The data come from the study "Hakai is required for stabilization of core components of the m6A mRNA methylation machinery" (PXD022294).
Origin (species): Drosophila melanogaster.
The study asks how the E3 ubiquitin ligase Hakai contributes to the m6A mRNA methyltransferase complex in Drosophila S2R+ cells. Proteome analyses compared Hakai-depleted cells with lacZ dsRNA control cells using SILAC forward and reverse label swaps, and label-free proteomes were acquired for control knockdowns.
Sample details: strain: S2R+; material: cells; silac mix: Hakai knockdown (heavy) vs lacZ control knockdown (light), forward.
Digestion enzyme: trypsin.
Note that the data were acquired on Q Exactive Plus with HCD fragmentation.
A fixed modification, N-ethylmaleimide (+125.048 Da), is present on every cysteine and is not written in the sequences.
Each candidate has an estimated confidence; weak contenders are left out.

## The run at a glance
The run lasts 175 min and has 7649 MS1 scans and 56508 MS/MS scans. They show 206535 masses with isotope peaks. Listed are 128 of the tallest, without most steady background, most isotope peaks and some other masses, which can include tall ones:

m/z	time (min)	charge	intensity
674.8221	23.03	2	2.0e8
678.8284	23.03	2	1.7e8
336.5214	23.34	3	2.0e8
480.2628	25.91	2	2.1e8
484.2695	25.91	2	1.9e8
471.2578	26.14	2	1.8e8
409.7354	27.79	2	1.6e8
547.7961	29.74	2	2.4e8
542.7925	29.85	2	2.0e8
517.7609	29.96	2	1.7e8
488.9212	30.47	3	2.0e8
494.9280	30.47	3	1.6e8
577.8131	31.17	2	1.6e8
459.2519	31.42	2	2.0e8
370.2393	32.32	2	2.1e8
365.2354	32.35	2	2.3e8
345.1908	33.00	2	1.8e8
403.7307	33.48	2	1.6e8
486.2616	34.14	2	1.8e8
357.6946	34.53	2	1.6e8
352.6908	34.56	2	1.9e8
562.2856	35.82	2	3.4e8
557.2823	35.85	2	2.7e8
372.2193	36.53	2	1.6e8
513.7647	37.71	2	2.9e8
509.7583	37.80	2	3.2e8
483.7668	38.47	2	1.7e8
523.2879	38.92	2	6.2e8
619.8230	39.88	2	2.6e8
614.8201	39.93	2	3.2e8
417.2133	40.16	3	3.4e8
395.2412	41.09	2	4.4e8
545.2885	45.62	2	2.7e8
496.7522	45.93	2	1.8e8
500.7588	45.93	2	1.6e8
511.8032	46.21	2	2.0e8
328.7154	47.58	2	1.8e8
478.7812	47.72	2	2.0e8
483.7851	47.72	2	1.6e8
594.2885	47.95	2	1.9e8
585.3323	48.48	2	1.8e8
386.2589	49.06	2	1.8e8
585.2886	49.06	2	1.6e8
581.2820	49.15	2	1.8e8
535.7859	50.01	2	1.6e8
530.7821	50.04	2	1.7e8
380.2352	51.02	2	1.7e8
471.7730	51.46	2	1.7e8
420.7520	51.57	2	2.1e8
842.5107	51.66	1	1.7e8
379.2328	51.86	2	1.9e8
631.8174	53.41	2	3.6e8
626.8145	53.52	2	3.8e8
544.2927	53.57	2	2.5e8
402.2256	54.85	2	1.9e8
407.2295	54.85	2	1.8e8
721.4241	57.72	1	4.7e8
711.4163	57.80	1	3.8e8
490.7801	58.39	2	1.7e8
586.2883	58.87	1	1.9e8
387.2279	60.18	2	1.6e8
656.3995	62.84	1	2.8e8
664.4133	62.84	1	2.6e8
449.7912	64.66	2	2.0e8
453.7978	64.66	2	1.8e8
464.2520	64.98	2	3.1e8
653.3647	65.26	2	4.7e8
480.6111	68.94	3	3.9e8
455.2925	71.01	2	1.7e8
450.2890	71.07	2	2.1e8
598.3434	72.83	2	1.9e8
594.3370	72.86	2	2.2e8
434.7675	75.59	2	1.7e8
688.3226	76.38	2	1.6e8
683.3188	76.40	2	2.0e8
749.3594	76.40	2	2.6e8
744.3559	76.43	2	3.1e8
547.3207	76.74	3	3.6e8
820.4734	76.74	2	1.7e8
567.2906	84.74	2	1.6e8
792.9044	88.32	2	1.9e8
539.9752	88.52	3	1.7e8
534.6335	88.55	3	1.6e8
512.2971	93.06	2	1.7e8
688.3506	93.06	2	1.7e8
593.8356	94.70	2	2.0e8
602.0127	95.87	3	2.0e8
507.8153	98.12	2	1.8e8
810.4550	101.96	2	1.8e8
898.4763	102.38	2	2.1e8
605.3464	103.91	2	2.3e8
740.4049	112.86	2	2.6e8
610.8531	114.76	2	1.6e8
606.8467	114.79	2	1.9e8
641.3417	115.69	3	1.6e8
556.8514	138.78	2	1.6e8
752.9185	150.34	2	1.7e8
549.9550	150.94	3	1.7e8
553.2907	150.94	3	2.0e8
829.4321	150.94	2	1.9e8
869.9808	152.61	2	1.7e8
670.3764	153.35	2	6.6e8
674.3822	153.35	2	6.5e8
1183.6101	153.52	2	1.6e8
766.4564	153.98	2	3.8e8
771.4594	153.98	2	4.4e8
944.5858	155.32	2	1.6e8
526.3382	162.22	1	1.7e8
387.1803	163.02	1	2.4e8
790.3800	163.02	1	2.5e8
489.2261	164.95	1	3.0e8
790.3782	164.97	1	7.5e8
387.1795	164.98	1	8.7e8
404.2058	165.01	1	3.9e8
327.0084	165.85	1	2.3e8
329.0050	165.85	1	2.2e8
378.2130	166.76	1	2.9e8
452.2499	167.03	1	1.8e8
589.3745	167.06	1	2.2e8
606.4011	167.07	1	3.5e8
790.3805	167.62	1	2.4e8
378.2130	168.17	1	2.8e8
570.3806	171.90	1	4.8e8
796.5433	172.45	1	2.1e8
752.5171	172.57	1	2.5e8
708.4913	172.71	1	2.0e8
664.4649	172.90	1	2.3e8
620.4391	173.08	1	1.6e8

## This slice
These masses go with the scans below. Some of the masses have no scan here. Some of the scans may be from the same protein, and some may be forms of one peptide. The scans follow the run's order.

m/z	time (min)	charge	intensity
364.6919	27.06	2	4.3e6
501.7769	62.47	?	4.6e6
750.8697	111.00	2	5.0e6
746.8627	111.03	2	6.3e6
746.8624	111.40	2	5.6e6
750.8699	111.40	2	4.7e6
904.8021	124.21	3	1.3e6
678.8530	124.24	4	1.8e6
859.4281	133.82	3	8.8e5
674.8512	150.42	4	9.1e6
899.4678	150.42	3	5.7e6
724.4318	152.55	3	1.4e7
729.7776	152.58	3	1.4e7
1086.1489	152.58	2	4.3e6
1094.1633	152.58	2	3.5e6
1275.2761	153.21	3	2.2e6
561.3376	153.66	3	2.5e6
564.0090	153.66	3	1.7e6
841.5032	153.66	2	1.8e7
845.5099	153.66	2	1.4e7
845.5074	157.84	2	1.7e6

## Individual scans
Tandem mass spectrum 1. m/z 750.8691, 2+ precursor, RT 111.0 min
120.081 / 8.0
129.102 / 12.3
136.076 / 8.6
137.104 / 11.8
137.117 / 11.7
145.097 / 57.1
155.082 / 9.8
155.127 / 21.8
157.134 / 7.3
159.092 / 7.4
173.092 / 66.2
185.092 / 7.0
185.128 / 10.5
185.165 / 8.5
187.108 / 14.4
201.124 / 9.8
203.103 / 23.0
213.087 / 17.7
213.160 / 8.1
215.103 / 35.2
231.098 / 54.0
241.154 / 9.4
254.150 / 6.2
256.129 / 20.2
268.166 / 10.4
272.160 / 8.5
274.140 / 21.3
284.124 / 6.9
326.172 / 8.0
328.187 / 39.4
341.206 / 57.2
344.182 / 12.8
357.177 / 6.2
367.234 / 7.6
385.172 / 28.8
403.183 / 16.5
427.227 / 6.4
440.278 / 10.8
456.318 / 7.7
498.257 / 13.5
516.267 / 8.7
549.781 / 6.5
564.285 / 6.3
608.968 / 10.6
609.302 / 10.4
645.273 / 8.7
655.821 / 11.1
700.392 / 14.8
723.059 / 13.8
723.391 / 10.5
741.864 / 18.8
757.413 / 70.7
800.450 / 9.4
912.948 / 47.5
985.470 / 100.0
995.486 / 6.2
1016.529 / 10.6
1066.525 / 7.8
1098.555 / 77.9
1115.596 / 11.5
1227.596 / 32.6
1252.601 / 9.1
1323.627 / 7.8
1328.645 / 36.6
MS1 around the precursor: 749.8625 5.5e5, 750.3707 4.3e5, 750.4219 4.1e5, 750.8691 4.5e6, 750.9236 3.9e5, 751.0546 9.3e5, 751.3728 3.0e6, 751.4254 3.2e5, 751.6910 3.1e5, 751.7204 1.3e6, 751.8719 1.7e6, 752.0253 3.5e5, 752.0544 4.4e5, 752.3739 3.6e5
Identified fragments: 136.076 [imm. Y], 137.117 [y1-H2O+], 145.097 [a2+], 155.082 [b2-H2O+], 155.127 [y1+], 159.092 [imm. W], 173.092 [b2+], 203.103 [internal TE-CO], 213.087 [internal TE-H2O], 231.098 [internal TE], 256.129 [b3-H2O+], 274.140 [b3+], 326.172 [internal TEL-H2O], 341.206 [y2+], 344.182 [internal TEL], 385.172 [b4-H2O+], 403.183 [b4+], 440.278 [y3+], 498.257 [b5-H2O+], 516.267 [b5+], 549.781 [y8++], 655.821 [y10-H2O++], 700.392 [y5+], 741.864 [precursor-H2O++], 757.413 [y6+], 985.470 [y7+], 1098.555 [y8+], 1227.596 [y9+], 1328.645 [y10+]
Candidates, best first:
- TATELCGPYVWK[Label:13C(6)15N(2)] (very strong, 99%)

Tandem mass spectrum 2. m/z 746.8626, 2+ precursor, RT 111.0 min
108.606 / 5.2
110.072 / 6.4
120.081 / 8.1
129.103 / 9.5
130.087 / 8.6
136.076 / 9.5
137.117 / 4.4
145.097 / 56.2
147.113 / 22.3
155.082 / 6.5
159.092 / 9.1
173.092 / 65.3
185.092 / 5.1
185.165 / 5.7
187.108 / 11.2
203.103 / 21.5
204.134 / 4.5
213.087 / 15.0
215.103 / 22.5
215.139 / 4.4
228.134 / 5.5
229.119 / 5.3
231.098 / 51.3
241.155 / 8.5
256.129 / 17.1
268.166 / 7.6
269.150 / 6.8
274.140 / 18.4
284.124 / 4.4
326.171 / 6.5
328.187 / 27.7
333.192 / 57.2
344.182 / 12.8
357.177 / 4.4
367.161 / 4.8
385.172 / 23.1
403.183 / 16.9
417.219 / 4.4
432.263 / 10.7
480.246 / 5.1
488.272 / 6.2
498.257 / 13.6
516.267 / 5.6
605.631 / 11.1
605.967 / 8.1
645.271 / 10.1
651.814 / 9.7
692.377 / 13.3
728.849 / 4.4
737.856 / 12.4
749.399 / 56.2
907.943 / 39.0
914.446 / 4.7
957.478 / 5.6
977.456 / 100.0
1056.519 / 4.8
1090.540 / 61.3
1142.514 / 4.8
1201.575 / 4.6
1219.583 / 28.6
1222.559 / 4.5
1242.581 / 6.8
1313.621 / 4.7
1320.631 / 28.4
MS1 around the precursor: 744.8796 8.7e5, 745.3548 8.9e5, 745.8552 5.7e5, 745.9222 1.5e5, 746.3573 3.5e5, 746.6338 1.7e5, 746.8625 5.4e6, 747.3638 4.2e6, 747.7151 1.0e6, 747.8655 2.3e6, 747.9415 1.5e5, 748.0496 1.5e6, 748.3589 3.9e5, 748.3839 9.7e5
Compared with scan 1, the neutral mass is about 8.01 Da lighter. The peaks in common include scan 1's b2+, b3+, b4+ and b5+. Moved by the same mass: that scan's y1+ to 147.113, y2+ to 333.192, y3+ to 432.263, y5+ to 692.377, y6+ to 749.399.
Identified fragments: 129.103 [y1-H2O+], 130.087 [y1-NH3+], 136.076 [imm. Y], 145.097 [a2+], 147.113 [y1+], 155.082 [b2-H2O+], 159.092 [imm. W], 173.092 [b2+], 203.103 [internal TE-CO], 213.087 [internal TE-H2O], 231.098 [internal TE], 256.129 [b3-H2O+], 274.140 [b3+], 326.171 [internal TEL-H2O], 333.192 [y2+], 344.182 [internal TEL], 385.172 [b4-H2O+], 403.183 [b4+], 432.263 [y3+], 488.272 [a5+], 498.257 [b5-H2O+], 516.267 [b5+], 651.814 [y10-H2O++], 692.377 [y5+], 737.856 [precursor-H2O++], 749.399 [y6+], 977.456 [y7+], 1090.540 [y8+], 1142.514 [b10-H2O+], 1201.575 [y9-H2O+], 1219.583 [y9+], 1320.631 [y10+]
Candidates, best first:
- TATELCGPYVWK (very strong, 99%)
Apparently also in the isolation window: DVIVPGLYAAGEAASSSVHGANR, charge 3, m/z 747.72; its peaks: 215.103 [b2+], 328.187 [b3+], 417.219 [y4+], 914.446 [y9+], 1056.519 [y11+], 1242.581 [y13+], 1313.621 [y14+]

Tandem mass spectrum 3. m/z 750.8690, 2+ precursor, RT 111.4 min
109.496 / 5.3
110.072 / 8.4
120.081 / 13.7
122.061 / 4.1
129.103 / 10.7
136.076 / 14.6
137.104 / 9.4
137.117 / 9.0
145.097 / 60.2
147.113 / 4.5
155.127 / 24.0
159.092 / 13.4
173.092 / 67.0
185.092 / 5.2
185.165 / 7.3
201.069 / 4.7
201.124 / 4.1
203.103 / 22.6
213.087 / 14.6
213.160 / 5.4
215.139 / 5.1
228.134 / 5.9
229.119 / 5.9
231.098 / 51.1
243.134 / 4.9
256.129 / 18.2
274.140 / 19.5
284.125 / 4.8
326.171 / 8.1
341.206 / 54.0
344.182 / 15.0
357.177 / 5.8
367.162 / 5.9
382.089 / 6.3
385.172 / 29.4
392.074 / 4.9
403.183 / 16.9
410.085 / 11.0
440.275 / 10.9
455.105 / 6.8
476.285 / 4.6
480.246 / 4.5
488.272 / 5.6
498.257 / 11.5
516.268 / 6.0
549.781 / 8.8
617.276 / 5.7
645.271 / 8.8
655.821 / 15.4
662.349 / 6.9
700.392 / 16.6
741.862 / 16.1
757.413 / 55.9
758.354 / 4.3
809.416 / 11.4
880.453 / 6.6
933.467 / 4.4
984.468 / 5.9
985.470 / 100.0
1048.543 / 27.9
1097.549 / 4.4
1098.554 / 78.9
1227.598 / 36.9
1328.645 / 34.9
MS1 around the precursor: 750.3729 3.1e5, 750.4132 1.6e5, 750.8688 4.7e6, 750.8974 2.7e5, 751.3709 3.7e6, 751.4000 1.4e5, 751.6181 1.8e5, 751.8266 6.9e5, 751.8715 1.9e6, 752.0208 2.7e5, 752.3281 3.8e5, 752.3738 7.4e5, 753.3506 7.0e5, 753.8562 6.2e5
Same precursor as scan 1 and at about the same time. The peaks in common include that scan's y3+, y5+, y6+, y7+, y8+, y8++, y9+ and y10+.
Identified fragments: 136.076 [imm. Y], 137.117 [y1-H2O+], 145.097 [a2+], 155.127 [y1+], 159.092 [imm. W], 173.092 [b2+], 203.103 [internal TE-CO], 213.087 [internal TE-H2O], 215.139 [internal EL-CO], 231.098 [internal TE], 243.134 [internal EL], 256.129 [b3-H2O+], 274.140 [b3+], 326.171 [internal TEL-H2O], 341.206 [y2+], 344.182 [internal TEL], 385.172 [b4-H2O+], 403.183 [b4+], 440.275 [y3+], 488.272 [a5+], 498.257 [b5-H2O+], 516.268 [b5+], 549.781 [y8++], 655.821 [y10-H2O++], 700.392 [y5+], 741.862 [precursor-H2O++], 757.413 [y6+], 985.470 [y7+], 1098.554 [y8+], 1227.598 [y9+], 1328.645 [y10+]
Candidates, best first:
- TATELCGPYVWK[Label:13C(6)15N(2)] (very strong, 99%)

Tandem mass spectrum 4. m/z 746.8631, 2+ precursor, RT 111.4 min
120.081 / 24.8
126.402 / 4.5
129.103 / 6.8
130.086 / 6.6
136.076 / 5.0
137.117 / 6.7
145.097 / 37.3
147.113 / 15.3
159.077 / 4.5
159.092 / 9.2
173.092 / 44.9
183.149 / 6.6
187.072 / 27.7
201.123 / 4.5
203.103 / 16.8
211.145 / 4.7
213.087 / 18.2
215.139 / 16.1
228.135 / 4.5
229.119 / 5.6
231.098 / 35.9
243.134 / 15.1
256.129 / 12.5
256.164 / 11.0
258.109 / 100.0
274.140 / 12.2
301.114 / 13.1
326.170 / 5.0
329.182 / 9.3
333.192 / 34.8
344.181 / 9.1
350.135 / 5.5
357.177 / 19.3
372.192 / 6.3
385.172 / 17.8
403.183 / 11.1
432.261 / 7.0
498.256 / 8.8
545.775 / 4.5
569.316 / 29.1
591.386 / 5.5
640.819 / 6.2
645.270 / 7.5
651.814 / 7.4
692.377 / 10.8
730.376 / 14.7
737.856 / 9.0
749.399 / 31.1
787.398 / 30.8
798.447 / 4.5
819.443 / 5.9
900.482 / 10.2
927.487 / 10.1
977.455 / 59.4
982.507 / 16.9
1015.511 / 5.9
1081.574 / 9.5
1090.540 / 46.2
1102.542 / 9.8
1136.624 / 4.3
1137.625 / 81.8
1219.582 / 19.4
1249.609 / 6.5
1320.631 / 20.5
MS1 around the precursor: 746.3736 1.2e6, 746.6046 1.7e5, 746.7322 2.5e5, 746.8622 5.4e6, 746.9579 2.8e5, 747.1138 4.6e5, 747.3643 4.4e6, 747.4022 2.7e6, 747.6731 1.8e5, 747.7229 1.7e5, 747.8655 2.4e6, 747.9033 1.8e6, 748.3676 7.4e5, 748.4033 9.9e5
Same precursor as scan 2 and at about the same time. Recurring here: scan 2's y2+, y3+, y5+, y6+, y7+, y8+, y9+ and y10+.
Identified fragments: 129.103 [y1-H2O+], 130.086 [y1-NH3+], 136.076 [imm. Y], 145.097 [a2+], 147.113 [y1+], 159.092 [imm. W], 173.092 [b2+], 203.103 [internal TE-CO], 213.087 [internal TE-H2O], 215.139 [internal EL-CO], 231.098 [internal TE], 243.134 [internal EL], 256.129 [b3-H2O+], 274.140 [b3+], 326.170 [internal TEL-H2O], 333.192 [y2+], 344.181 [internal TEL], 385.172 [b4-H2O+], 403.183 [b4+], 432.261 [y3+], 498.256 [b5-H2O+], 545.775 [y8++], 651.814 [y10-H2O++], 692.377 [y5+], 737.856 [precursor-H2O++], 749.399 [y6+], 977.455 [y7+], 1090.540 [y8+], 1219.582 [y9+], 1320.631 [y10+]
Candidates, best first:
- TATELCGPYVWK (very strong, 99%)

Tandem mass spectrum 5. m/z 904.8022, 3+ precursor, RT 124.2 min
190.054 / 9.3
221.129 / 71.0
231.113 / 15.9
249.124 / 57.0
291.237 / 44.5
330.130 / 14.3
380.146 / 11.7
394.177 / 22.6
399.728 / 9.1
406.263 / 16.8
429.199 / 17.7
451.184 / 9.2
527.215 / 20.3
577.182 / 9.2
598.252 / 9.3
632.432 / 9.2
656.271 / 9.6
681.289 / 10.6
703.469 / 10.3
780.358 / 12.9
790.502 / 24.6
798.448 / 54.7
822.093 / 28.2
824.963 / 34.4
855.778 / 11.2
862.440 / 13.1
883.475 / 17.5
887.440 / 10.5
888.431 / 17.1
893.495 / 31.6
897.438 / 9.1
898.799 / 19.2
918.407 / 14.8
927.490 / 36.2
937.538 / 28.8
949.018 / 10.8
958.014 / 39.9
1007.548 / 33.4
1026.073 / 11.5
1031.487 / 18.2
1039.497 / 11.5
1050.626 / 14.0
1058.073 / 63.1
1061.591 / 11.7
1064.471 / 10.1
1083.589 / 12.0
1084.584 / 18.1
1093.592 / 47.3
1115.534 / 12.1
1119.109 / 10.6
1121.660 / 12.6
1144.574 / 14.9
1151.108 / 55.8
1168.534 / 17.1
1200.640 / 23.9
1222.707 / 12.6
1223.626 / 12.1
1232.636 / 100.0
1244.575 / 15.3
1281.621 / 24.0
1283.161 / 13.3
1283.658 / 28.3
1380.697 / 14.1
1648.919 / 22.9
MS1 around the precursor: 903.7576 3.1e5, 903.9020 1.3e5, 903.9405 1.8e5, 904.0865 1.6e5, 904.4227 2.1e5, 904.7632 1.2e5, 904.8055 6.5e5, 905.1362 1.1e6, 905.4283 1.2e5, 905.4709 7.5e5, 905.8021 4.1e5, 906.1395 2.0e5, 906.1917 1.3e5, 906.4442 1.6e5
Identified fragments: 221.129 [a2+], 231.113 [b2-H2O+], 249.124 [b2+], 291.237 [y2+], 380.146 [internal TYD], 394.177 [b3-H2O+], 406.263 [y3+], 451.184 [internal TYDA], 527.215 [b4+], 598.252 [b5+], 632.432 [y5+], 681.289 [b6-H2O+], 703.469 [y6+], 780.358 [b7-H2O+], 790.502 [y7+], 822.093 [y22+++], 824.963 [y15++], 855.778 [y23+++], 888.431 [b16++], 893.495 [y16++], 898.799 [precursor-H2O+++], 937.538 [y8+], 949.018 [y17-H2O++], 958.014 [y17++], 1007.548 [y18++], 1026.073 [y19-CH4SO++], 1050.626 [y9+], 1058.073 [y19++], 1061.591 [y20-CH4SO++], 1064.471 [b9+], 1084.584 [y20-H2O++], 1093.592 [y20++], 1119.109 [y21-CH4SO++], 1121.660 [y10+], 1151.108 [y21++], 1200.640 [y22-CH4SO++], 1222.707 [y11+], 1223.626 [y22-H2O++], 1232.636 [y22++], 1283.161 [y23++], 1283.658 [y23++ isotope], 1648.919 [y15+]
Candidates, best first:
- FTYDATVEHPSELTALM[Oxidation]SALIDK[Label:13C(6)15N(2)]K[Label:13C(6)15N(2)] (very strong, 99%)

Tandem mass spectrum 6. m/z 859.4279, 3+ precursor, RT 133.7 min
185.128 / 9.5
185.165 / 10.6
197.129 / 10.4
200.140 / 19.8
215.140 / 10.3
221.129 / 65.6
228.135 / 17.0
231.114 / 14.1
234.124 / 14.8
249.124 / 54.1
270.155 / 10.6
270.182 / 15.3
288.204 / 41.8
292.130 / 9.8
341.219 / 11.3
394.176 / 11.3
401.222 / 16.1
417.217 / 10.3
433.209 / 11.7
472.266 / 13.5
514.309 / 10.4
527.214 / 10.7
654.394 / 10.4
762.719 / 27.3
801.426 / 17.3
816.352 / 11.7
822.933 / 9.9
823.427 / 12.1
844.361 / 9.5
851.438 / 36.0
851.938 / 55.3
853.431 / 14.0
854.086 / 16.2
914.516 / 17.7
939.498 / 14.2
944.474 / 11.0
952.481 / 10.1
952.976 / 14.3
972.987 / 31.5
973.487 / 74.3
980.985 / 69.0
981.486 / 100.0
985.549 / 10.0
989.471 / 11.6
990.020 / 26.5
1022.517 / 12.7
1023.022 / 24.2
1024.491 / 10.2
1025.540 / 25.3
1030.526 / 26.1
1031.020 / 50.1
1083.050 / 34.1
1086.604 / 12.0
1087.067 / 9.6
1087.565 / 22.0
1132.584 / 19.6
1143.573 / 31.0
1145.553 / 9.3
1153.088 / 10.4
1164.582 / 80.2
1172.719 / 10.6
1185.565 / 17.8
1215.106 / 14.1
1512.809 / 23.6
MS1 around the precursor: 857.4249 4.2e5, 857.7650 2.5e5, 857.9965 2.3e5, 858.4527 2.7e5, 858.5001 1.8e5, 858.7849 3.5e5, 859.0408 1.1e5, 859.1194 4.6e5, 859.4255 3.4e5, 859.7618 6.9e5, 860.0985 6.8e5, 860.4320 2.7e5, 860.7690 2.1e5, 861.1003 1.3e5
Against scan 5, this peptide measures about 136.12 Da lighter. Recurring here: that scan's b2+ and b4+. Moved by the same mass: scan 5's y7+ to 654.394 (y6+ here), y8+ to 801.426 (y7+ here), y9+ to 914.516 (y8+ here), y10+ to 985.549 (y9+ here), y11+ to 1086.604 (y10+ here).
Identified fragments: 185.128 [internal AL], 197.129 [internal LT-H2O], 215.140 [internal LT], 221.129 [a2+], 231.114 [b2-H2O+], 249.124 [b2+], 270.155 [y2+], 394.176 [b3-H2O+], 401.222 [y7++], 527.214 [b4+], 654.394 [y6+], 801.426 [y7+], 853.431 [precursor-H2O+++], 914.516 [y8+], 939.498 [y17++], 985.549 [y9+], 990.020 [y18++], 1025.540 [y19++], 1083.050 [y20++], 1086.604 [y10+], 1132.584 [y21-CH4SO++], 1164.582 [y21++], 1215.106 [y22++], 1512.809 [y14+]
Candidates, best first:
- FTYDATVEHPSELTALM[Oxidation]SALIDK[Label:13C(6)15N(2)] (very strong, 99%)

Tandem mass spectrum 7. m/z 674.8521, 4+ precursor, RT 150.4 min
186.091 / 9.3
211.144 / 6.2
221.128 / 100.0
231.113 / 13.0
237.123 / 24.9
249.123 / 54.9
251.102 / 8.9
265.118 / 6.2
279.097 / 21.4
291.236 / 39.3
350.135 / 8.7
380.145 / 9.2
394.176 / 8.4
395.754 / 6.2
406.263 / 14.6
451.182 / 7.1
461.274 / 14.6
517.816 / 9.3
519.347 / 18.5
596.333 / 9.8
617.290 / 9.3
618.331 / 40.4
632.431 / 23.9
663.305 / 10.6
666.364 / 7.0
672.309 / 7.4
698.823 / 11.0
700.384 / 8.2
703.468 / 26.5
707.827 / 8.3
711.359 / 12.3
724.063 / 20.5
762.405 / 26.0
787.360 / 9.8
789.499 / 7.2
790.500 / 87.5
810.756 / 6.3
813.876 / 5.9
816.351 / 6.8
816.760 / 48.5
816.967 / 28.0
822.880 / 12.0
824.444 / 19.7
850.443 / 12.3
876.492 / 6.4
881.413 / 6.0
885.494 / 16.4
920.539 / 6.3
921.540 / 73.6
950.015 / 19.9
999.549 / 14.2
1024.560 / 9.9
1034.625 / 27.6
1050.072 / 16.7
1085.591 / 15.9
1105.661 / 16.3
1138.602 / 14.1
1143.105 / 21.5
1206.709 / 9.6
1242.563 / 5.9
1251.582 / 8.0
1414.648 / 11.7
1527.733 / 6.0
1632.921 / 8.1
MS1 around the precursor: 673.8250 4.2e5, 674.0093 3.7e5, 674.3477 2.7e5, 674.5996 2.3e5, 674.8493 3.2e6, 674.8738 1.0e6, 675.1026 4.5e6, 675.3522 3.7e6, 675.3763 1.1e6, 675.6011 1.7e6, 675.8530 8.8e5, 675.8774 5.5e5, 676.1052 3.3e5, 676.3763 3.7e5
Compared with scan 5, this peptide measures about 16.01 Da lighter. Recurring here: scan 5's b2+, y2+, y3+, y5+, y6+ and y7+. Moved by the same mass: that scan's y8+ to 921.540, y9+ to 1034.625, y10+ to 1105.661, y11+ to 1206.709, y15+ to 1632.921.
Identified fragments: 221.128 [a2+], 231.113 [b2-H2O+], 237.123 [internal TY-CO], 249.123 [b2+], 251.102 [internal YD-CO], 265.118 [internal TY], 279.097 [internal YD], 291.236 [y2+], 350.135 [internal YDA], 380.145 [internal TYD], 394.176 [b3-H2O+], 395.754 [y7++], 406.263 [y3+], 451.182 [internal TYDA], 461.274 [y8++], 517.816 [y9++], 519.347 [y4+], 632.431 [y5+], 700.384 [y19+++], 703.468 [y6+], 724.063 [y20+++], 762.405 [y21+++], 787.360 [b14-H2O++], 790.500 [y7+], 816.760 [y22+++], 816.967 [y15++], 822.880 [b15-H2O++], 850.443 [y23+++], 876.492 [y16-H2O++], 885.494 [y16++], 921.540 [y8+], 950.015 [y17++], 999.549 [y18++], 1034.625 [y9+], 1050.072 [y19++], 1085.591 [y20++], 1105.661 [y10+], 1143.105 [y21++], 1206.709 [y11+], 1632.921 [y15+]
Candidates, best first:
- FTYDATVEHPSELTALMSALIDK[Label:13C(6)15N(2)]K[Label:13C(6)15N(2)] (very strong, 99%)

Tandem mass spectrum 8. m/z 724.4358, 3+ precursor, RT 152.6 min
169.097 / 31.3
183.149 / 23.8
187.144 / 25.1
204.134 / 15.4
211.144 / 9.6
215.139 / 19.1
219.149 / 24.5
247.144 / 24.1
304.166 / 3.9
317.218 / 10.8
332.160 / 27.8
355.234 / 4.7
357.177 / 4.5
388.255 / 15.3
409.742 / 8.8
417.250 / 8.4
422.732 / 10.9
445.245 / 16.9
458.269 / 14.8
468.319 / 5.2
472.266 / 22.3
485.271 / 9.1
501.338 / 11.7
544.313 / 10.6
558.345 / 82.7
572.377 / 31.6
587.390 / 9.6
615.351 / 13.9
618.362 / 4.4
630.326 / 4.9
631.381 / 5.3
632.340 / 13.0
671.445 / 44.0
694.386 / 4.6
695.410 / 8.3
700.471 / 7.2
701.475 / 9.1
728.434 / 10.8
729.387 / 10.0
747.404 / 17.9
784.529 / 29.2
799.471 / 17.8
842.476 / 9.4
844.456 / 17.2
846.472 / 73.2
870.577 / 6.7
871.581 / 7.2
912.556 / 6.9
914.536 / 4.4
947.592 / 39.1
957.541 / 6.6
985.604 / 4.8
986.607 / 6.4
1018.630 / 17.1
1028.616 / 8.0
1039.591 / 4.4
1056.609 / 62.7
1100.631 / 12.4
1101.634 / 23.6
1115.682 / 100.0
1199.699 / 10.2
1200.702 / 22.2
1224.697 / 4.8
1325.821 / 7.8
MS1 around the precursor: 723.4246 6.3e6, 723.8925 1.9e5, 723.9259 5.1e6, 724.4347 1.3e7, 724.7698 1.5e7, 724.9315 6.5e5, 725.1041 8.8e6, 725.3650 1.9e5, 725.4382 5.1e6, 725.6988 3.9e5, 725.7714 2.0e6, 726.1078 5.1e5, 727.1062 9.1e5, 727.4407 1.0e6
Identified fragments: 169.097 [internal PA], 183.149 [internal PI-CO], 187.144 [a2+], 204.134 [y2+], 211.144 [internal PI], 215.139 [b2+], 317.218 [y3+], 332.160 [internal PAY], 355.234 [internal VAIA], 357.177 [internal QEV], 388.255 [y4+], 445.245 [internal IPAY], 472.266 [b8++], 485.271 [internal KQEV], 501.338 [y5+], 544.313 [internal PAYLV], 558.345 [y11++], 572.377 [y6+], 615.351 [internal PAYLVA], 618.362 [b5+], 671.445 [y7+], 694.386 [b12++], 729.387 [b6-H2O+], 747.404 [b6+], 784.529 [y8+], 846.472 [b7+], 947.592 [y9+], 1018.630 [y10+], 1028.616 [a9+], 1039.591 [b9-NH3+], 1056.609 [b9+], 1115.682 [y11+], 1224.697 [b11+], 1325.821 [y13+]
Candidates, best first:
- TLFKQEVPIPAYLVAIAIGK (very strong, 99%)
Apparently also in the isolation window: VFVDDGLISLIVR, charge 2, m/z 723.43; its peaks: 247.144 [b2+], 587.390 [y5+], 700.471 [y6+], 870.577 [y8+], 985.604 [y9+], 1100.631 [y10+], 1199.699 [y11+]

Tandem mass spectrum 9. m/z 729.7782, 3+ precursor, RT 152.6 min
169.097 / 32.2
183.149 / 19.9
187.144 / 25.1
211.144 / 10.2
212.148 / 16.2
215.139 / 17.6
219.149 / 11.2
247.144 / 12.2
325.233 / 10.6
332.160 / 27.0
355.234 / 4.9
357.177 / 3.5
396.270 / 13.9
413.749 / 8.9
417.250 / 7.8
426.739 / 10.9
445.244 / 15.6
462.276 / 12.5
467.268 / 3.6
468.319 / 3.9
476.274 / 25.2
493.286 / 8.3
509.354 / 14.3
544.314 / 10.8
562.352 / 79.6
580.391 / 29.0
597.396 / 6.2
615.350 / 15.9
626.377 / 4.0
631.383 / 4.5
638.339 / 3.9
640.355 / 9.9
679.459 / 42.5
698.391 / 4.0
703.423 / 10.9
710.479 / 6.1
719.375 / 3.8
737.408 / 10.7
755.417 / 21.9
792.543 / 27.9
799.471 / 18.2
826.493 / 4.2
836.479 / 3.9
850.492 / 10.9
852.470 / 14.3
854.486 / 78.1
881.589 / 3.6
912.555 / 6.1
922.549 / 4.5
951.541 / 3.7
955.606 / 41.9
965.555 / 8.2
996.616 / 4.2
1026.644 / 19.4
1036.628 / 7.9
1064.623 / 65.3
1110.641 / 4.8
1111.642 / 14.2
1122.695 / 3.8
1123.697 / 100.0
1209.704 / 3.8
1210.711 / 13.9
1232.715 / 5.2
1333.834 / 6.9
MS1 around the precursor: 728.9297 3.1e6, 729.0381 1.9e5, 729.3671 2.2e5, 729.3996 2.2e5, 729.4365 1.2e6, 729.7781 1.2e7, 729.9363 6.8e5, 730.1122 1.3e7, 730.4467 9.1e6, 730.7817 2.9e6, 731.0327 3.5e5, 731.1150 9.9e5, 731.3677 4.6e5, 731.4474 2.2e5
Identified fragments: 169.097 [internal PA], 183.149 [internal PI-CO], 187.144 [a2+], 211.144 [internal PI], 212.148 [y2+], 215.139 [b2+], 325.233 [y3+], 332.160 [internal PAY], 355.234 [internal VAIA], 357.177 [internal QEV], 396.270 [y4+], 445.244 [internal IPAY], 467.268 [b8-H2O++], 476.274 [b8++], 493.286 [internal K[Label:13C(6)15N(2)]QEV], 509.354 [y5+], 544.314 [internal PAYLV], 562.352 [y11++], 580.391 [y6+], 615.350 [internal PAYLVA], 626.377 [b5+], 679.459 [y7+], 698.391 [b12++], 737.408 [b6-H2O+], 755.417 [b6+], 792.543 [y8+], 826.493 [a7+], 836.479 [b7-H2O+], 854.486 [b7+], 951.541 [b8+], 955.606 [y9+], 1026.644 [y10+], 1036.628 [a9+], 1064.623 [b9+], 1123.697 [y11+], 1232.715 [b11+], 1333.834 [y13+]
Candidates, best first:
- TLFK[Label:13C(6)15N(2)]QEVPIPAYLVAIAIGK[Label:13C(6)15N(2)] (very strong, 99%)

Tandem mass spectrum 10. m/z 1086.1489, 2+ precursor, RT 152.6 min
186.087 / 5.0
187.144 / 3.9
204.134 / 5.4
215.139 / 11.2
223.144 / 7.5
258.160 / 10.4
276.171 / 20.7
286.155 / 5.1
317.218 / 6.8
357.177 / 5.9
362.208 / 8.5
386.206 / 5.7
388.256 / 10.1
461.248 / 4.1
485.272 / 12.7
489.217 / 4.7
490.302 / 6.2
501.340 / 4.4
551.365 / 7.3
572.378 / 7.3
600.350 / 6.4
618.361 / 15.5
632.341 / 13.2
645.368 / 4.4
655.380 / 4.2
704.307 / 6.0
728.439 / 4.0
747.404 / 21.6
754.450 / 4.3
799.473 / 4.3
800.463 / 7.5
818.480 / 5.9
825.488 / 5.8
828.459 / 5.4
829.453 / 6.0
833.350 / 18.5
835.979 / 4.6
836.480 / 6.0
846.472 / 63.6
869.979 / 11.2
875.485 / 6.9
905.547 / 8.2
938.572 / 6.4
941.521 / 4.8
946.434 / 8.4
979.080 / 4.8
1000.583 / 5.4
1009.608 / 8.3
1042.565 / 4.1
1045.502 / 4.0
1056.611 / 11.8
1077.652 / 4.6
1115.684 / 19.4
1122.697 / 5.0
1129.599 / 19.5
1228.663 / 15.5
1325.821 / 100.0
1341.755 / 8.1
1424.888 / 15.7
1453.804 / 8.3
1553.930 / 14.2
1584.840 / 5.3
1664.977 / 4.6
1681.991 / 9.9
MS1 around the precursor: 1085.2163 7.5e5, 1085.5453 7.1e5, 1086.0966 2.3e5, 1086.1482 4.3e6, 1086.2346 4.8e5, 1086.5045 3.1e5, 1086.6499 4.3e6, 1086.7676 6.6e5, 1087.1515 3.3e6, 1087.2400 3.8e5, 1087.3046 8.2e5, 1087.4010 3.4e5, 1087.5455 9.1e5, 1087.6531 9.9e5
The same neutral mass as scan 8, in a different charge state and at about the same time. Shared peaks include that scan's b9+, y2+, y3+, y4+, y5+, y6+, y11+ and y13+.
Identified fragments: 187.144 [a2+], 204.134 [y2+], 215.139 [b2+], 276.171 [internal FK], 317.218 [y3+], 357.177 [internal QEV], 362.208 [b3+], 386.206 [internal KQE], 388.256 [y4+], 485.272 [internal KQEV], 490.302 [b4+], 501.340 [y5+], 572.378 [y6+], 600.350 [b5-H2O+], 618.361 [b5+], 655.380 [internal PIPAYL], 747.404 [b6+], 800.463 [b14++], 818.480 [a7+], 828.459 [b7-H2O+], 829.453 [b7-NH3+], 835.979 [b15++], 836.480 [b15++ isotope], 846.472 [b7+], 905.547 [y17++], 979.080 [y18++], 1056.611 [b9+], 1115.684 [y11+], 1325.821 [y13+], 1424.888 [y14+], 1553.930 [y15+], 1664.977 [y16-NH3+], 1681.991 [y16+]
Candidates, best first:
- TLFKQEVPIPAYLVAIAIGK (very strong, 99%)

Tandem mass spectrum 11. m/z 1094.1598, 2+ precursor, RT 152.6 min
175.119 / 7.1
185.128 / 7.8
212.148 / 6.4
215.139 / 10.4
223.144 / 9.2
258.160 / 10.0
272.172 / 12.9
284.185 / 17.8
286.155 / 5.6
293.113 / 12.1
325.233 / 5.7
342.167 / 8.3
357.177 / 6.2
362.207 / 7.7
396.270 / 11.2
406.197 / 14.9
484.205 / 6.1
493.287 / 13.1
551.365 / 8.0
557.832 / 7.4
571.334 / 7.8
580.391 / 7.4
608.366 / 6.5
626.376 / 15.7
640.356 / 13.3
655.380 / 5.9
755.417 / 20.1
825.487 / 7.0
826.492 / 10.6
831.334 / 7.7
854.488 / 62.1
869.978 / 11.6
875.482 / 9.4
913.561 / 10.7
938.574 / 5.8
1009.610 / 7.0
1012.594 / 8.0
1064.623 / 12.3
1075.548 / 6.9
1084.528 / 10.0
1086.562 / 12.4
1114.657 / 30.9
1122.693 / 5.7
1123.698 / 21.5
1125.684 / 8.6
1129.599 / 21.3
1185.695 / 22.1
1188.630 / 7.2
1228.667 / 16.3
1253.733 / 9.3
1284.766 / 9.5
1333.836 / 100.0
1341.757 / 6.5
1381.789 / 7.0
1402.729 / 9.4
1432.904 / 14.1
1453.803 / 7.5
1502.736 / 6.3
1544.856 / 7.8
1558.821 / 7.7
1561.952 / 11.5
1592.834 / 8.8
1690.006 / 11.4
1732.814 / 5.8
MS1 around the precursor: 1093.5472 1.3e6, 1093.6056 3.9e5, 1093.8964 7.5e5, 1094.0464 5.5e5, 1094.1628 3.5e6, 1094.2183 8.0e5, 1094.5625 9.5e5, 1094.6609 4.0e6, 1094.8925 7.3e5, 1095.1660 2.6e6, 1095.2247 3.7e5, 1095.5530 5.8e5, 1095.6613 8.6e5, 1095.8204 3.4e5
Same neutral mass as scan 9, in a different charge state and at about the same time. Recurring here: that scan's b7+, b9+, y2+, y3+, y4+, y6+, y11+ and y13+.
Identified fragments: 185.128 [internal AI], 212.148 [y2+], 215.139 [b2+], 284.185 [internal FK[Label:13C(6)15N(2)]], 325.233 [y3+], 357.177 [internal QEV], 362.207 [b3+], 396.270 [y4+], 493.287 [internal K[Label:13C(6)15N(2)]QEV], 580.391 [y6+], 608.366 [b5-H2O+], 626.376 [b5+], 655.380 [internal PIPAYL], 755.417 [b6+], 826.492 [a7+], 854.488 [b7+], 913.561 [y17++], 938.574 [y9-NH3+], 1009.610 [y10-NH3+], 1064.623 [b9+], 1123.698 [y11+], 1333.836 [y13+], 1432.904 [y14+], 1561.952 [y15+], 1690.006 [y16+]
Candidates, best first:
- TLFK[Label:13C(6)15N(2)]QEVPIPAYLVAIAIGK[Label:13C(6)15N(2)] (very strong, 99%)

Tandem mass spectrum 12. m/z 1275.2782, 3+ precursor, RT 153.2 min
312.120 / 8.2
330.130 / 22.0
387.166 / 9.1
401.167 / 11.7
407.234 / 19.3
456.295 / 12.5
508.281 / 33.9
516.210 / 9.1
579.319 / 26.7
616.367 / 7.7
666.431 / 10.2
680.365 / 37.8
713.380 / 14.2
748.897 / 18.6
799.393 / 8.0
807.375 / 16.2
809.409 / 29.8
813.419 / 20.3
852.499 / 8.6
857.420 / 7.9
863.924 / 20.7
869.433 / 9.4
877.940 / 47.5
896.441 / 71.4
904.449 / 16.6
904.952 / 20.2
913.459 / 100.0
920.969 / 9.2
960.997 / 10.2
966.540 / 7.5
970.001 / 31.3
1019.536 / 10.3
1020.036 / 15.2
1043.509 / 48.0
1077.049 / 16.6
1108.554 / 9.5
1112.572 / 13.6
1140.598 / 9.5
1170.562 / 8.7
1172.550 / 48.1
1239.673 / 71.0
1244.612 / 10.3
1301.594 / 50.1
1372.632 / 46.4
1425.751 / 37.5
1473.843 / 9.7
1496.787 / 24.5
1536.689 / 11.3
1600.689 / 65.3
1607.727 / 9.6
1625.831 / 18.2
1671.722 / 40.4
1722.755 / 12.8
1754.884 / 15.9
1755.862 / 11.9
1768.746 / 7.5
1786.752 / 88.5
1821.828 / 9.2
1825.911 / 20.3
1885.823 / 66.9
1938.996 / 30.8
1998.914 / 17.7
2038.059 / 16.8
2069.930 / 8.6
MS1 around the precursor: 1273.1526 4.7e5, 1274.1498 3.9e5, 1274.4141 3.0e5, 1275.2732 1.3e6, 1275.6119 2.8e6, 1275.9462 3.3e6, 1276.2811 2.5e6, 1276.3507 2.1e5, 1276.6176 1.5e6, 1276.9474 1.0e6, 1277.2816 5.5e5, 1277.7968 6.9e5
Identified fragments: 312.120 [internal AEE-H2O], 330.130 [internal AEE], 387.166 [internal WAE], 401.167 [internal AEEA], 407.234 [y3+], 456.295 [b4+], 508.281 [y4+], 516.210 [internal WAEE], 579.319 [y5+], 616.367 [y6-CH4SO+], 666.431 [b6+], 680.365 [y6+], 713.380 [b13++], 748.897 [b14++], 809.409 [y7+], 813.419 [b15++], 852.499 [b8+], 869.433 [b16-NH3++], 877.940 [b16++], 896.441 [y8+], 904.449 [b17-H2O++], 904.952 [b17-NH3++], 913.459 [b17++], 960.997 [b18-H2O++], 966.540 [b9+], 970.001 [b18++], 1019.536 [b19++], 1020.036 [b19++ isotope], 1043.509 [y9+], 1077.049 [b20++], 1108.554 [y10-CH4SO+], 1112.572 [b21++], 1140.598 [b11+], 1172.550 [y10+], 1239.673 [b12+], 1301.594 [y11+], 1372.632 [y12+], 1425.751 [b13+], 1496.787 [b14+], 1536.689 [y13-CH4SO+], 1600.689 [y13+], 1607.727 [y14-CH4SO+], 1625.831 [b15+], 1671.722 [y14+], 1722.755 [y15-CH4SO+], 1754.884 [b16+], 1768.746 [y15-H2O+], 1786.752 [y15+], 1821.828 [y16-CH4SO+], 1825.911 [b17+], 1885.823 [y16+], 1938.996 [b18+], 1998.914 [y17+], 2038.059 [b19+], 2069.930 [y18+]
Candidates, best first:
- LVSRPLGENSSVWAEEAIVDACAEEFSETATM[Oxidation]LK (very strong, 99%)

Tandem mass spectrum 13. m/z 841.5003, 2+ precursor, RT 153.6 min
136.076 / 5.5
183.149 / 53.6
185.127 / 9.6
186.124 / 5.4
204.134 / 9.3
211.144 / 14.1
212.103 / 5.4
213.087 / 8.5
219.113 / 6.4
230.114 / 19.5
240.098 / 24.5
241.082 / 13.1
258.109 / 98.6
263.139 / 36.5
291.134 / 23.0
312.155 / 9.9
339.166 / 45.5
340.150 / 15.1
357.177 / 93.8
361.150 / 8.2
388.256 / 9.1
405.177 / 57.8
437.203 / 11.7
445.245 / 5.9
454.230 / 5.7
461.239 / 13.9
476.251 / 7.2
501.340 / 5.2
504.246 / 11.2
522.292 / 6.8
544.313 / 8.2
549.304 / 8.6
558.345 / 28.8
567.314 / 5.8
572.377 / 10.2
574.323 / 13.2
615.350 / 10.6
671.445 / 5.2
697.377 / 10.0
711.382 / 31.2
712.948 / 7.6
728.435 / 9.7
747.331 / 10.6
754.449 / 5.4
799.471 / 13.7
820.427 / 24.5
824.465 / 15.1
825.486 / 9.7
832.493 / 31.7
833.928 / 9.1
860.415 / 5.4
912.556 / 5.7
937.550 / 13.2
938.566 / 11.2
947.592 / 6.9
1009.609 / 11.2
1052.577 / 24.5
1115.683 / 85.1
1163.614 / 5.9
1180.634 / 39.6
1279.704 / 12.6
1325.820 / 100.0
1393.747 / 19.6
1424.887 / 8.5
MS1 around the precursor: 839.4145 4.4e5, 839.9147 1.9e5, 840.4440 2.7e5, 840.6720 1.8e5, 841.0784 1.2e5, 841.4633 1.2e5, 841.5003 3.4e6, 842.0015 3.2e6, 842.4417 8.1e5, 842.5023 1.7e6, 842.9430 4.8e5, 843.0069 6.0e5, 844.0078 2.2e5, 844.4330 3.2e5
Relative to scan 10, the neutral mass is about 489.30 Da lighter. The peaks in common include that scan's y2+, y4+, y5+, y6+, y11+, y13+ and y14+. Moved by the same mass: that scan's b6+ to 258.109 (b2+ here), b7+ to 357.177 (b3+ here), b9+ to 567.314 (b5+ here).
Identified fragments: 136.076 [imm. Y], 183.149 [internal PI-CO], 185.127 [internal AI], 186.124 [y2-H2O+], 204.134 [y2+], 211.144 [internal PI], 230.114 [a2+], 240.098 [b2-H2O+], 241.082 [b2-NH3+], 258.109 [b2+], 339.166 [b3-H2O+], 340.150 [b3-NH3+], 357.177 [b3+], 388.256 [y4+], 437.203 [b4-NH3+], 445.245 [internal IPAY], 454.230 [b4+], 501.340 [y5+], 544.313 [internal PAYLV], 549.304 [b5-H2O+], 558.345 [y11++], 567.314 [b5+], 572.377 [y6+], 615.350 [internal PAYLVA], 671.445 [y7+], 712.948 [y14++], 832.493 [precursor-H2O++], 947.592 [y9+], 1115.683 [y11+], 1325.820 [y13+], 1424.887 [y14+]
Candidates, best first:
- QEVPIPAYLVAIAIGK (very strong, 99%)

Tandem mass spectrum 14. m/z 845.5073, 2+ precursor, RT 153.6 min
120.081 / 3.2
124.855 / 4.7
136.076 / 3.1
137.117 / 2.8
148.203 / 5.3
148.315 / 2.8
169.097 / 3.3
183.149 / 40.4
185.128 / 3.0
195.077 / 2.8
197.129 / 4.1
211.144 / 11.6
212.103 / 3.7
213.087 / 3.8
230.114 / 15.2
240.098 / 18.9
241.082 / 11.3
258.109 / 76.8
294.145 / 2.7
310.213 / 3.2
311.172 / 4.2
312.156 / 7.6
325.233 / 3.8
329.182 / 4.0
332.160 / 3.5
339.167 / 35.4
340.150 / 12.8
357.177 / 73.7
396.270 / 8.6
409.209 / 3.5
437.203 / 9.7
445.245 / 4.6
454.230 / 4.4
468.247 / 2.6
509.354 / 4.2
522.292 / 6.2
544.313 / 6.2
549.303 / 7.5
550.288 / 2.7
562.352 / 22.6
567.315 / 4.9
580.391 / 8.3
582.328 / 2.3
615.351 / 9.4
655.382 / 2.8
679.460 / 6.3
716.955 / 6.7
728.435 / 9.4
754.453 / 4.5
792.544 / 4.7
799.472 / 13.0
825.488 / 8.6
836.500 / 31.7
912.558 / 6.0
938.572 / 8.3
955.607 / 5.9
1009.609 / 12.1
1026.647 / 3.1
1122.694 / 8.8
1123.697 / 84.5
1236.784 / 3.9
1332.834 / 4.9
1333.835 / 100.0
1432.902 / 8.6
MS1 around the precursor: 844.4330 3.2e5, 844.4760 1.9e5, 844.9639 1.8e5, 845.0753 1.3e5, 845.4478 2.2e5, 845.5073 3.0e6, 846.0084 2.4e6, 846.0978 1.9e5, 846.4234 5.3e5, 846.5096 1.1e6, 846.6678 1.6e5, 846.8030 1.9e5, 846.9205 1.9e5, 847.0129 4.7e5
Compared with scan 13, the neutral mass is about 8.01 Da heavier. Shared peaks include scan 13's b2+, b3+, b4+ and b5+. Moved by the same mass: that scan's y4+ to 396.270, y5+ to 509.354, y6+ to 580.391, y7+ to 679.460, y9+ to 955.607.
Identified fragments: 136.076 [imm. Y], 137.117 [y1-H2O+], 169.097 [internal PA], 183.149 [internal PI-CO], 185.128 [internal AI], 197.129 [internal VP], 211.144 [internal PI], 230.114 [a2+], 240.098 [b2-H2O+], 241.082 [b2-NH3+], 258.109 [b2+], 310.213 [internal VPI], 325.233 [y3+], 329.182 [a3+], 332.160 [internal PAY], 339.167 [b3-H2O+], 340.150 [b3-NH3+], 357.177 [b3+], 396.270 [y4+], 437.203 [b4-NH3+], 445.245 [internal IPAY], 454.230 [b4+], 509.354 [y5+], 544.313 [internal PAYLV], 549.303 [b5-H2O+], 550.288 [b5-NH3+], 562.352 [y11++], 567.315 [b5+], 580.391 [y6+], 615.351 [internal PAYLVA], 655.382 [internal PIPAYL], 679.460 [y7+], 716.955 [y14++], 792.544 [y8+], 836.500 [precursor-H2O++], 938.572 [y9-NH3+], 955.607 [y9+], 1009.609 [y10-NH3+], 1026.647 [y10+], 1123.697 [y11+], 1236.784 [y12+], 1333.835 [y13+], 1432.902 [y14+]
Candidates, best first:
- QEVPIPAYLVAIAIGK[Label:13C(6)15N(2)] (very strong, 99%)

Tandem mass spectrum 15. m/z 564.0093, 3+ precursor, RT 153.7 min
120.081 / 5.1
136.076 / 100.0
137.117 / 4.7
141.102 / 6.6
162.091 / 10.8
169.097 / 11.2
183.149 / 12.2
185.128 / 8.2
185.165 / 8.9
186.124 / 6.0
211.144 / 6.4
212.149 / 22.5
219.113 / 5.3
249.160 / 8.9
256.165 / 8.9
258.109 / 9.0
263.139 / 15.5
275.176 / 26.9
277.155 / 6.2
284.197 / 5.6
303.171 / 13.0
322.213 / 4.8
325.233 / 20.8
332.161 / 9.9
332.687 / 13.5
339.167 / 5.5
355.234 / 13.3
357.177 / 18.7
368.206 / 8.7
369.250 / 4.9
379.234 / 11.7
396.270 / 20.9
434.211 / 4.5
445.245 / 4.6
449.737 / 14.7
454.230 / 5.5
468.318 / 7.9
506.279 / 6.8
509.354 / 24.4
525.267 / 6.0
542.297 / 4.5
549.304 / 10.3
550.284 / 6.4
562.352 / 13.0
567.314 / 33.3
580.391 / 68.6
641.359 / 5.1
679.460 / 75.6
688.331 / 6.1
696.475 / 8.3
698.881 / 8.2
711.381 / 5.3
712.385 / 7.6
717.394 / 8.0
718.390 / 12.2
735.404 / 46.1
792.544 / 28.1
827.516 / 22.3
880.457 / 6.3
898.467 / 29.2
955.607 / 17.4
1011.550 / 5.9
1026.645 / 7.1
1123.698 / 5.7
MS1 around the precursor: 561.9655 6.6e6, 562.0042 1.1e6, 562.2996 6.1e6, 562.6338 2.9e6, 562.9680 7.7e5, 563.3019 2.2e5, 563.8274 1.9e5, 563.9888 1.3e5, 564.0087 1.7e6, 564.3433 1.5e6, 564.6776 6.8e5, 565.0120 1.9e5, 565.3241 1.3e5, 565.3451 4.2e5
The same neutral mass as scan 14, in a different charge state and at about the same time. Shared peaks include that scan's y5+, y6+, y7+, y8+, y9+, y10+, y11+ and y11++.
Identified fragments: 136.076 [imm. Y], 137.117 [y1-H2O+], 141.102 [internal PA-CO], 169.097 [internal PA], 183.149 [internal PI-CO], 185.128 [internal AI], 211.144 [internal PI], 212.149 [y2+], 249.160 [internal YL-CO], 256.165 [internal AIA], 258.109 [b2+], 277.155 [internal YL], 284.197 [internal LVA], 325.233 [y3+], 332.161 [internal PAY], 339.167 [b3-H2O+], 355.234 [internal VAIA], 357.177 [b3+], 369.250 [internal AIAI], 379.234 [internal PIPA], 396.270 [y4+], 445.245 [internal IPAY], 454.230 [b4+], 509.354 [y5+], 542.297 [internal PIPAY], 549.304 [b5-H2O+], 550.284 [b5-NH3+], 562.352 [y11++], 567.314 [b5+], 580.391 [y6+], 679.460 [y7+], 717.394 [b7-H2O+], 735.404 [b7+], 792.544 [y8+], 880.457 [b8-H2O+], 898.467 [b8+], 955.607 [y9+], 1011.550 [b9+], 1026.645 [y10+], 1123.698 [y11+]
Candidates, best first:
- QEVPIPAYLVAIAIGK[Label:13C(6)15N(2)] (very strong, 99%)

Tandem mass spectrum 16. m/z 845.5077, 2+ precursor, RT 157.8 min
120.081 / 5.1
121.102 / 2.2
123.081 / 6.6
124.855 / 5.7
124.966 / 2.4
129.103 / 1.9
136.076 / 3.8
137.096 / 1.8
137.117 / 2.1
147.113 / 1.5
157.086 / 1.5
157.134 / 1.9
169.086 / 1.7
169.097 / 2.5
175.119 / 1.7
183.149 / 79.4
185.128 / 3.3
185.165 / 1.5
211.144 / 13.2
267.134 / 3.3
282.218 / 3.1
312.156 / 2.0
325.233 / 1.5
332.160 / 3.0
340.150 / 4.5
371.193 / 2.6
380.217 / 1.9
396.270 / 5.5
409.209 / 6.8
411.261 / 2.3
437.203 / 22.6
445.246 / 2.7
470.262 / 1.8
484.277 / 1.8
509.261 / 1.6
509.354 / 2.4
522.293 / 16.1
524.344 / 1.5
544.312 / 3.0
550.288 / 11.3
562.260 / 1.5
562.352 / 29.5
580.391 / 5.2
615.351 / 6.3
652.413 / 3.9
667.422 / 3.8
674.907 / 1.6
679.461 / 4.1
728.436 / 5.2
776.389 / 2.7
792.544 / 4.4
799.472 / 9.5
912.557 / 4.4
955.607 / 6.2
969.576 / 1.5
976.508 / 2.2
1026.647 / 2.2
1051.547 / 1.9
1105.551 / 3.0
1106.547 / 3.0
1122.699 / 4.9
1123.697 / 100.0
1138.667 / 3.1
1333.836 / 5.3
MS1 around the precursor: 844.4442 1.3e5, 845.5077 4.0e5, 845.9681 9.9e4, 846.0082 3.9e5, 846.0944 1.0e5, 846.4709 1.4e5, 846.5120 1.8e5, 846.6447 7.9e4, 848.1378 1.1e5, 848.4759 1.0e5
The same precursor as scan 14, but 4 min later. Shared peaks include that scan's y6+, y7+, y8+, y9+, y10+, y11+, y11++ and y13+.
Identified fragments: 136.076 [imm. Y], 137.117 [y1-H2O+], 157.134 [internal AI-CO], 169.097 [internal PA], 183.149 [internal PI-CO], 185.128 [internal AI], 211.144 [internal PI], 325.233 [y3+], 332.160 [internal PAY], 340.150 [b3-NH3+], 396.270 [y4+], 437.203 [b4-NH3+], 445.246 [internal IPAY], 509.354 [y5+], 544.312 [internal PAYLV], 550.288 [b5-NH3+], 562.352 [y11++], 580.391 [y6+], 615.351 [internal PAYLVA], 667.422 [y13++], 679.461 [y7+], 792.544 [y8+], 955.607 [y9+], 1026.647 [y10+], 1123.697 [y11+], 1333.836 [y13+]
Candidates, best first:
- QEVPIPAYLVAIAIGK[Label:13C(6)15N(2)] (very strong, 99%)

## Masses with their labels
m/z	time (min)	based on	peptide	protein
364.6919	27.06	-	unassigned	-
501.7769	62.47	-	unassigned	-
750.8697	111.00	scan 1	TATELCGPYVWK[Label:13C(6)15N(2)]	Leukotriene A(4) hydrolase (Q9VJ39)
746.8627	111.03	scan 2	TATELCGPYVWK	Leukotriene A(4) hydrolase (Q9VJ39)
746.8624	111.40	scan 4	TATELCGPYVWK	Leukotriene A(4) hydrolase (Q9VJ39)
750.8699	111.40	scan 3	TATELCGPYVWK[Label:13C(6)15N(2)]	Leukotriene A(4) hydrolase (Q9VJ39)
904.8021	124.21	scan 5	FTYDATVEHPSELTALM[Oxidation]SALIDK[Label:13C(6)15N(2)]K[Label:13C(6)15N(2)]	Leukotriene A(4) hydrolase (Q9VJ39)
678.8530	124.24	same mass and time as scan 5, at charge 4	FTYDATVEHPSELTALM[Oxidation]SALIDK[Label:13C(6)15N(2)]K[Label:13C(6)15N(2)]	Leukotriene A(4) hydrolase (Q9VJ39)
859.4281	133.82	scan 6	FTYDATVEHPSELTALM[Oxidation]SALIDK[Label:13C(6)15N(2)]	Leukotriene A(4) hydrolase (Q9VJ39)
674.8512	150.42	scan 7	FTYDATVEHPSELTALMSALIDK[Label:13C(6)15N(2)]K[Label:13C(6)15N(2)]	Leukotriene A(4) hydrolase (Q9VJ39)
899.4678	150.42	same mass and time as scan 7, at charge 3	FTYDATVEHPSELTALMSALIDK[Label:13C(6)15N(2)]K[Label:13C(6)15N(2)]	Leukotriene A(4) hydrolase (Q9VJ39)
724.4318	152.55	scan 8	TLFKQEVPIPAYLVAIAIGK	Leukotriene A(4) hydrolase (Q9VJ39)
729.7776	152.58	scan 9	TLFK[Label:13C(6)15N(2)]QEVPIPAYLVAIAIGK[Label:13C(6)15N(2)]	Leukotriene A(4) hydrolase (Q9VJ39)
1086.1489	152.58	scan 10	TLFKQEVPIPAYLVAIAIGK	Leukotriene A(4) hydrolase (Q9VJ39)
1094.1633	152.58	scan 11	TLFK[Label:13C(6)15N(2)]QEVPIPAYLVAIAIGK[Label:13C(6)15N(2)]	Leukotriene A(4) hydrolase (Q9VJ39)
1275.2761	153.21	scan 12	LVSRPLGENSSVWAEEAIVDACAEEFSETATM[Oxidation]LK	Leukotriene A(4) hydrolase (Q9VJ39)
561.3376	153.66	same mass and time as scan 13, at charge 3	QEVPIPAYLVAIAIGK	Leukotriene A(4) hydrolase (Q9VJ39)
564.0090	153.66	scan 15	QEVPIPAYLVAIAIGK[Label:13C(6)15N(2)]	Leukotriene A(4) hydrolase (Q9VJ39)
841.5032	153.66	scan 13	QEVPIPAYLVAIAIGK	Leukotriene A(4) hydrolase (Q9VJ39)
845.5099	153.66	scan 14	QEVPIPAYLVAIAIGK[Label:13C(6)15N(2)]	Leukotriene A(4) hydrolase (Q9VJ39)
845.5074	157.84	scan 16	QEVPIPAYLVAIAIGK[Label:13C(6)15N(2)]	Leukotriene A(4) hydrolase (Q9VJ39)

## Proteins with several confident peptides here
- Scans 1, 2, 3, 4, 5, 6, 7, 8, 9, 10, 11, 12, 13, 14, 15 and 16: 6 peptides of Leukotriene A(4) hydrolase (pepCG10602, Q9VJ39). These scans cover residues 230-253 and 258-323 of its 684 residues.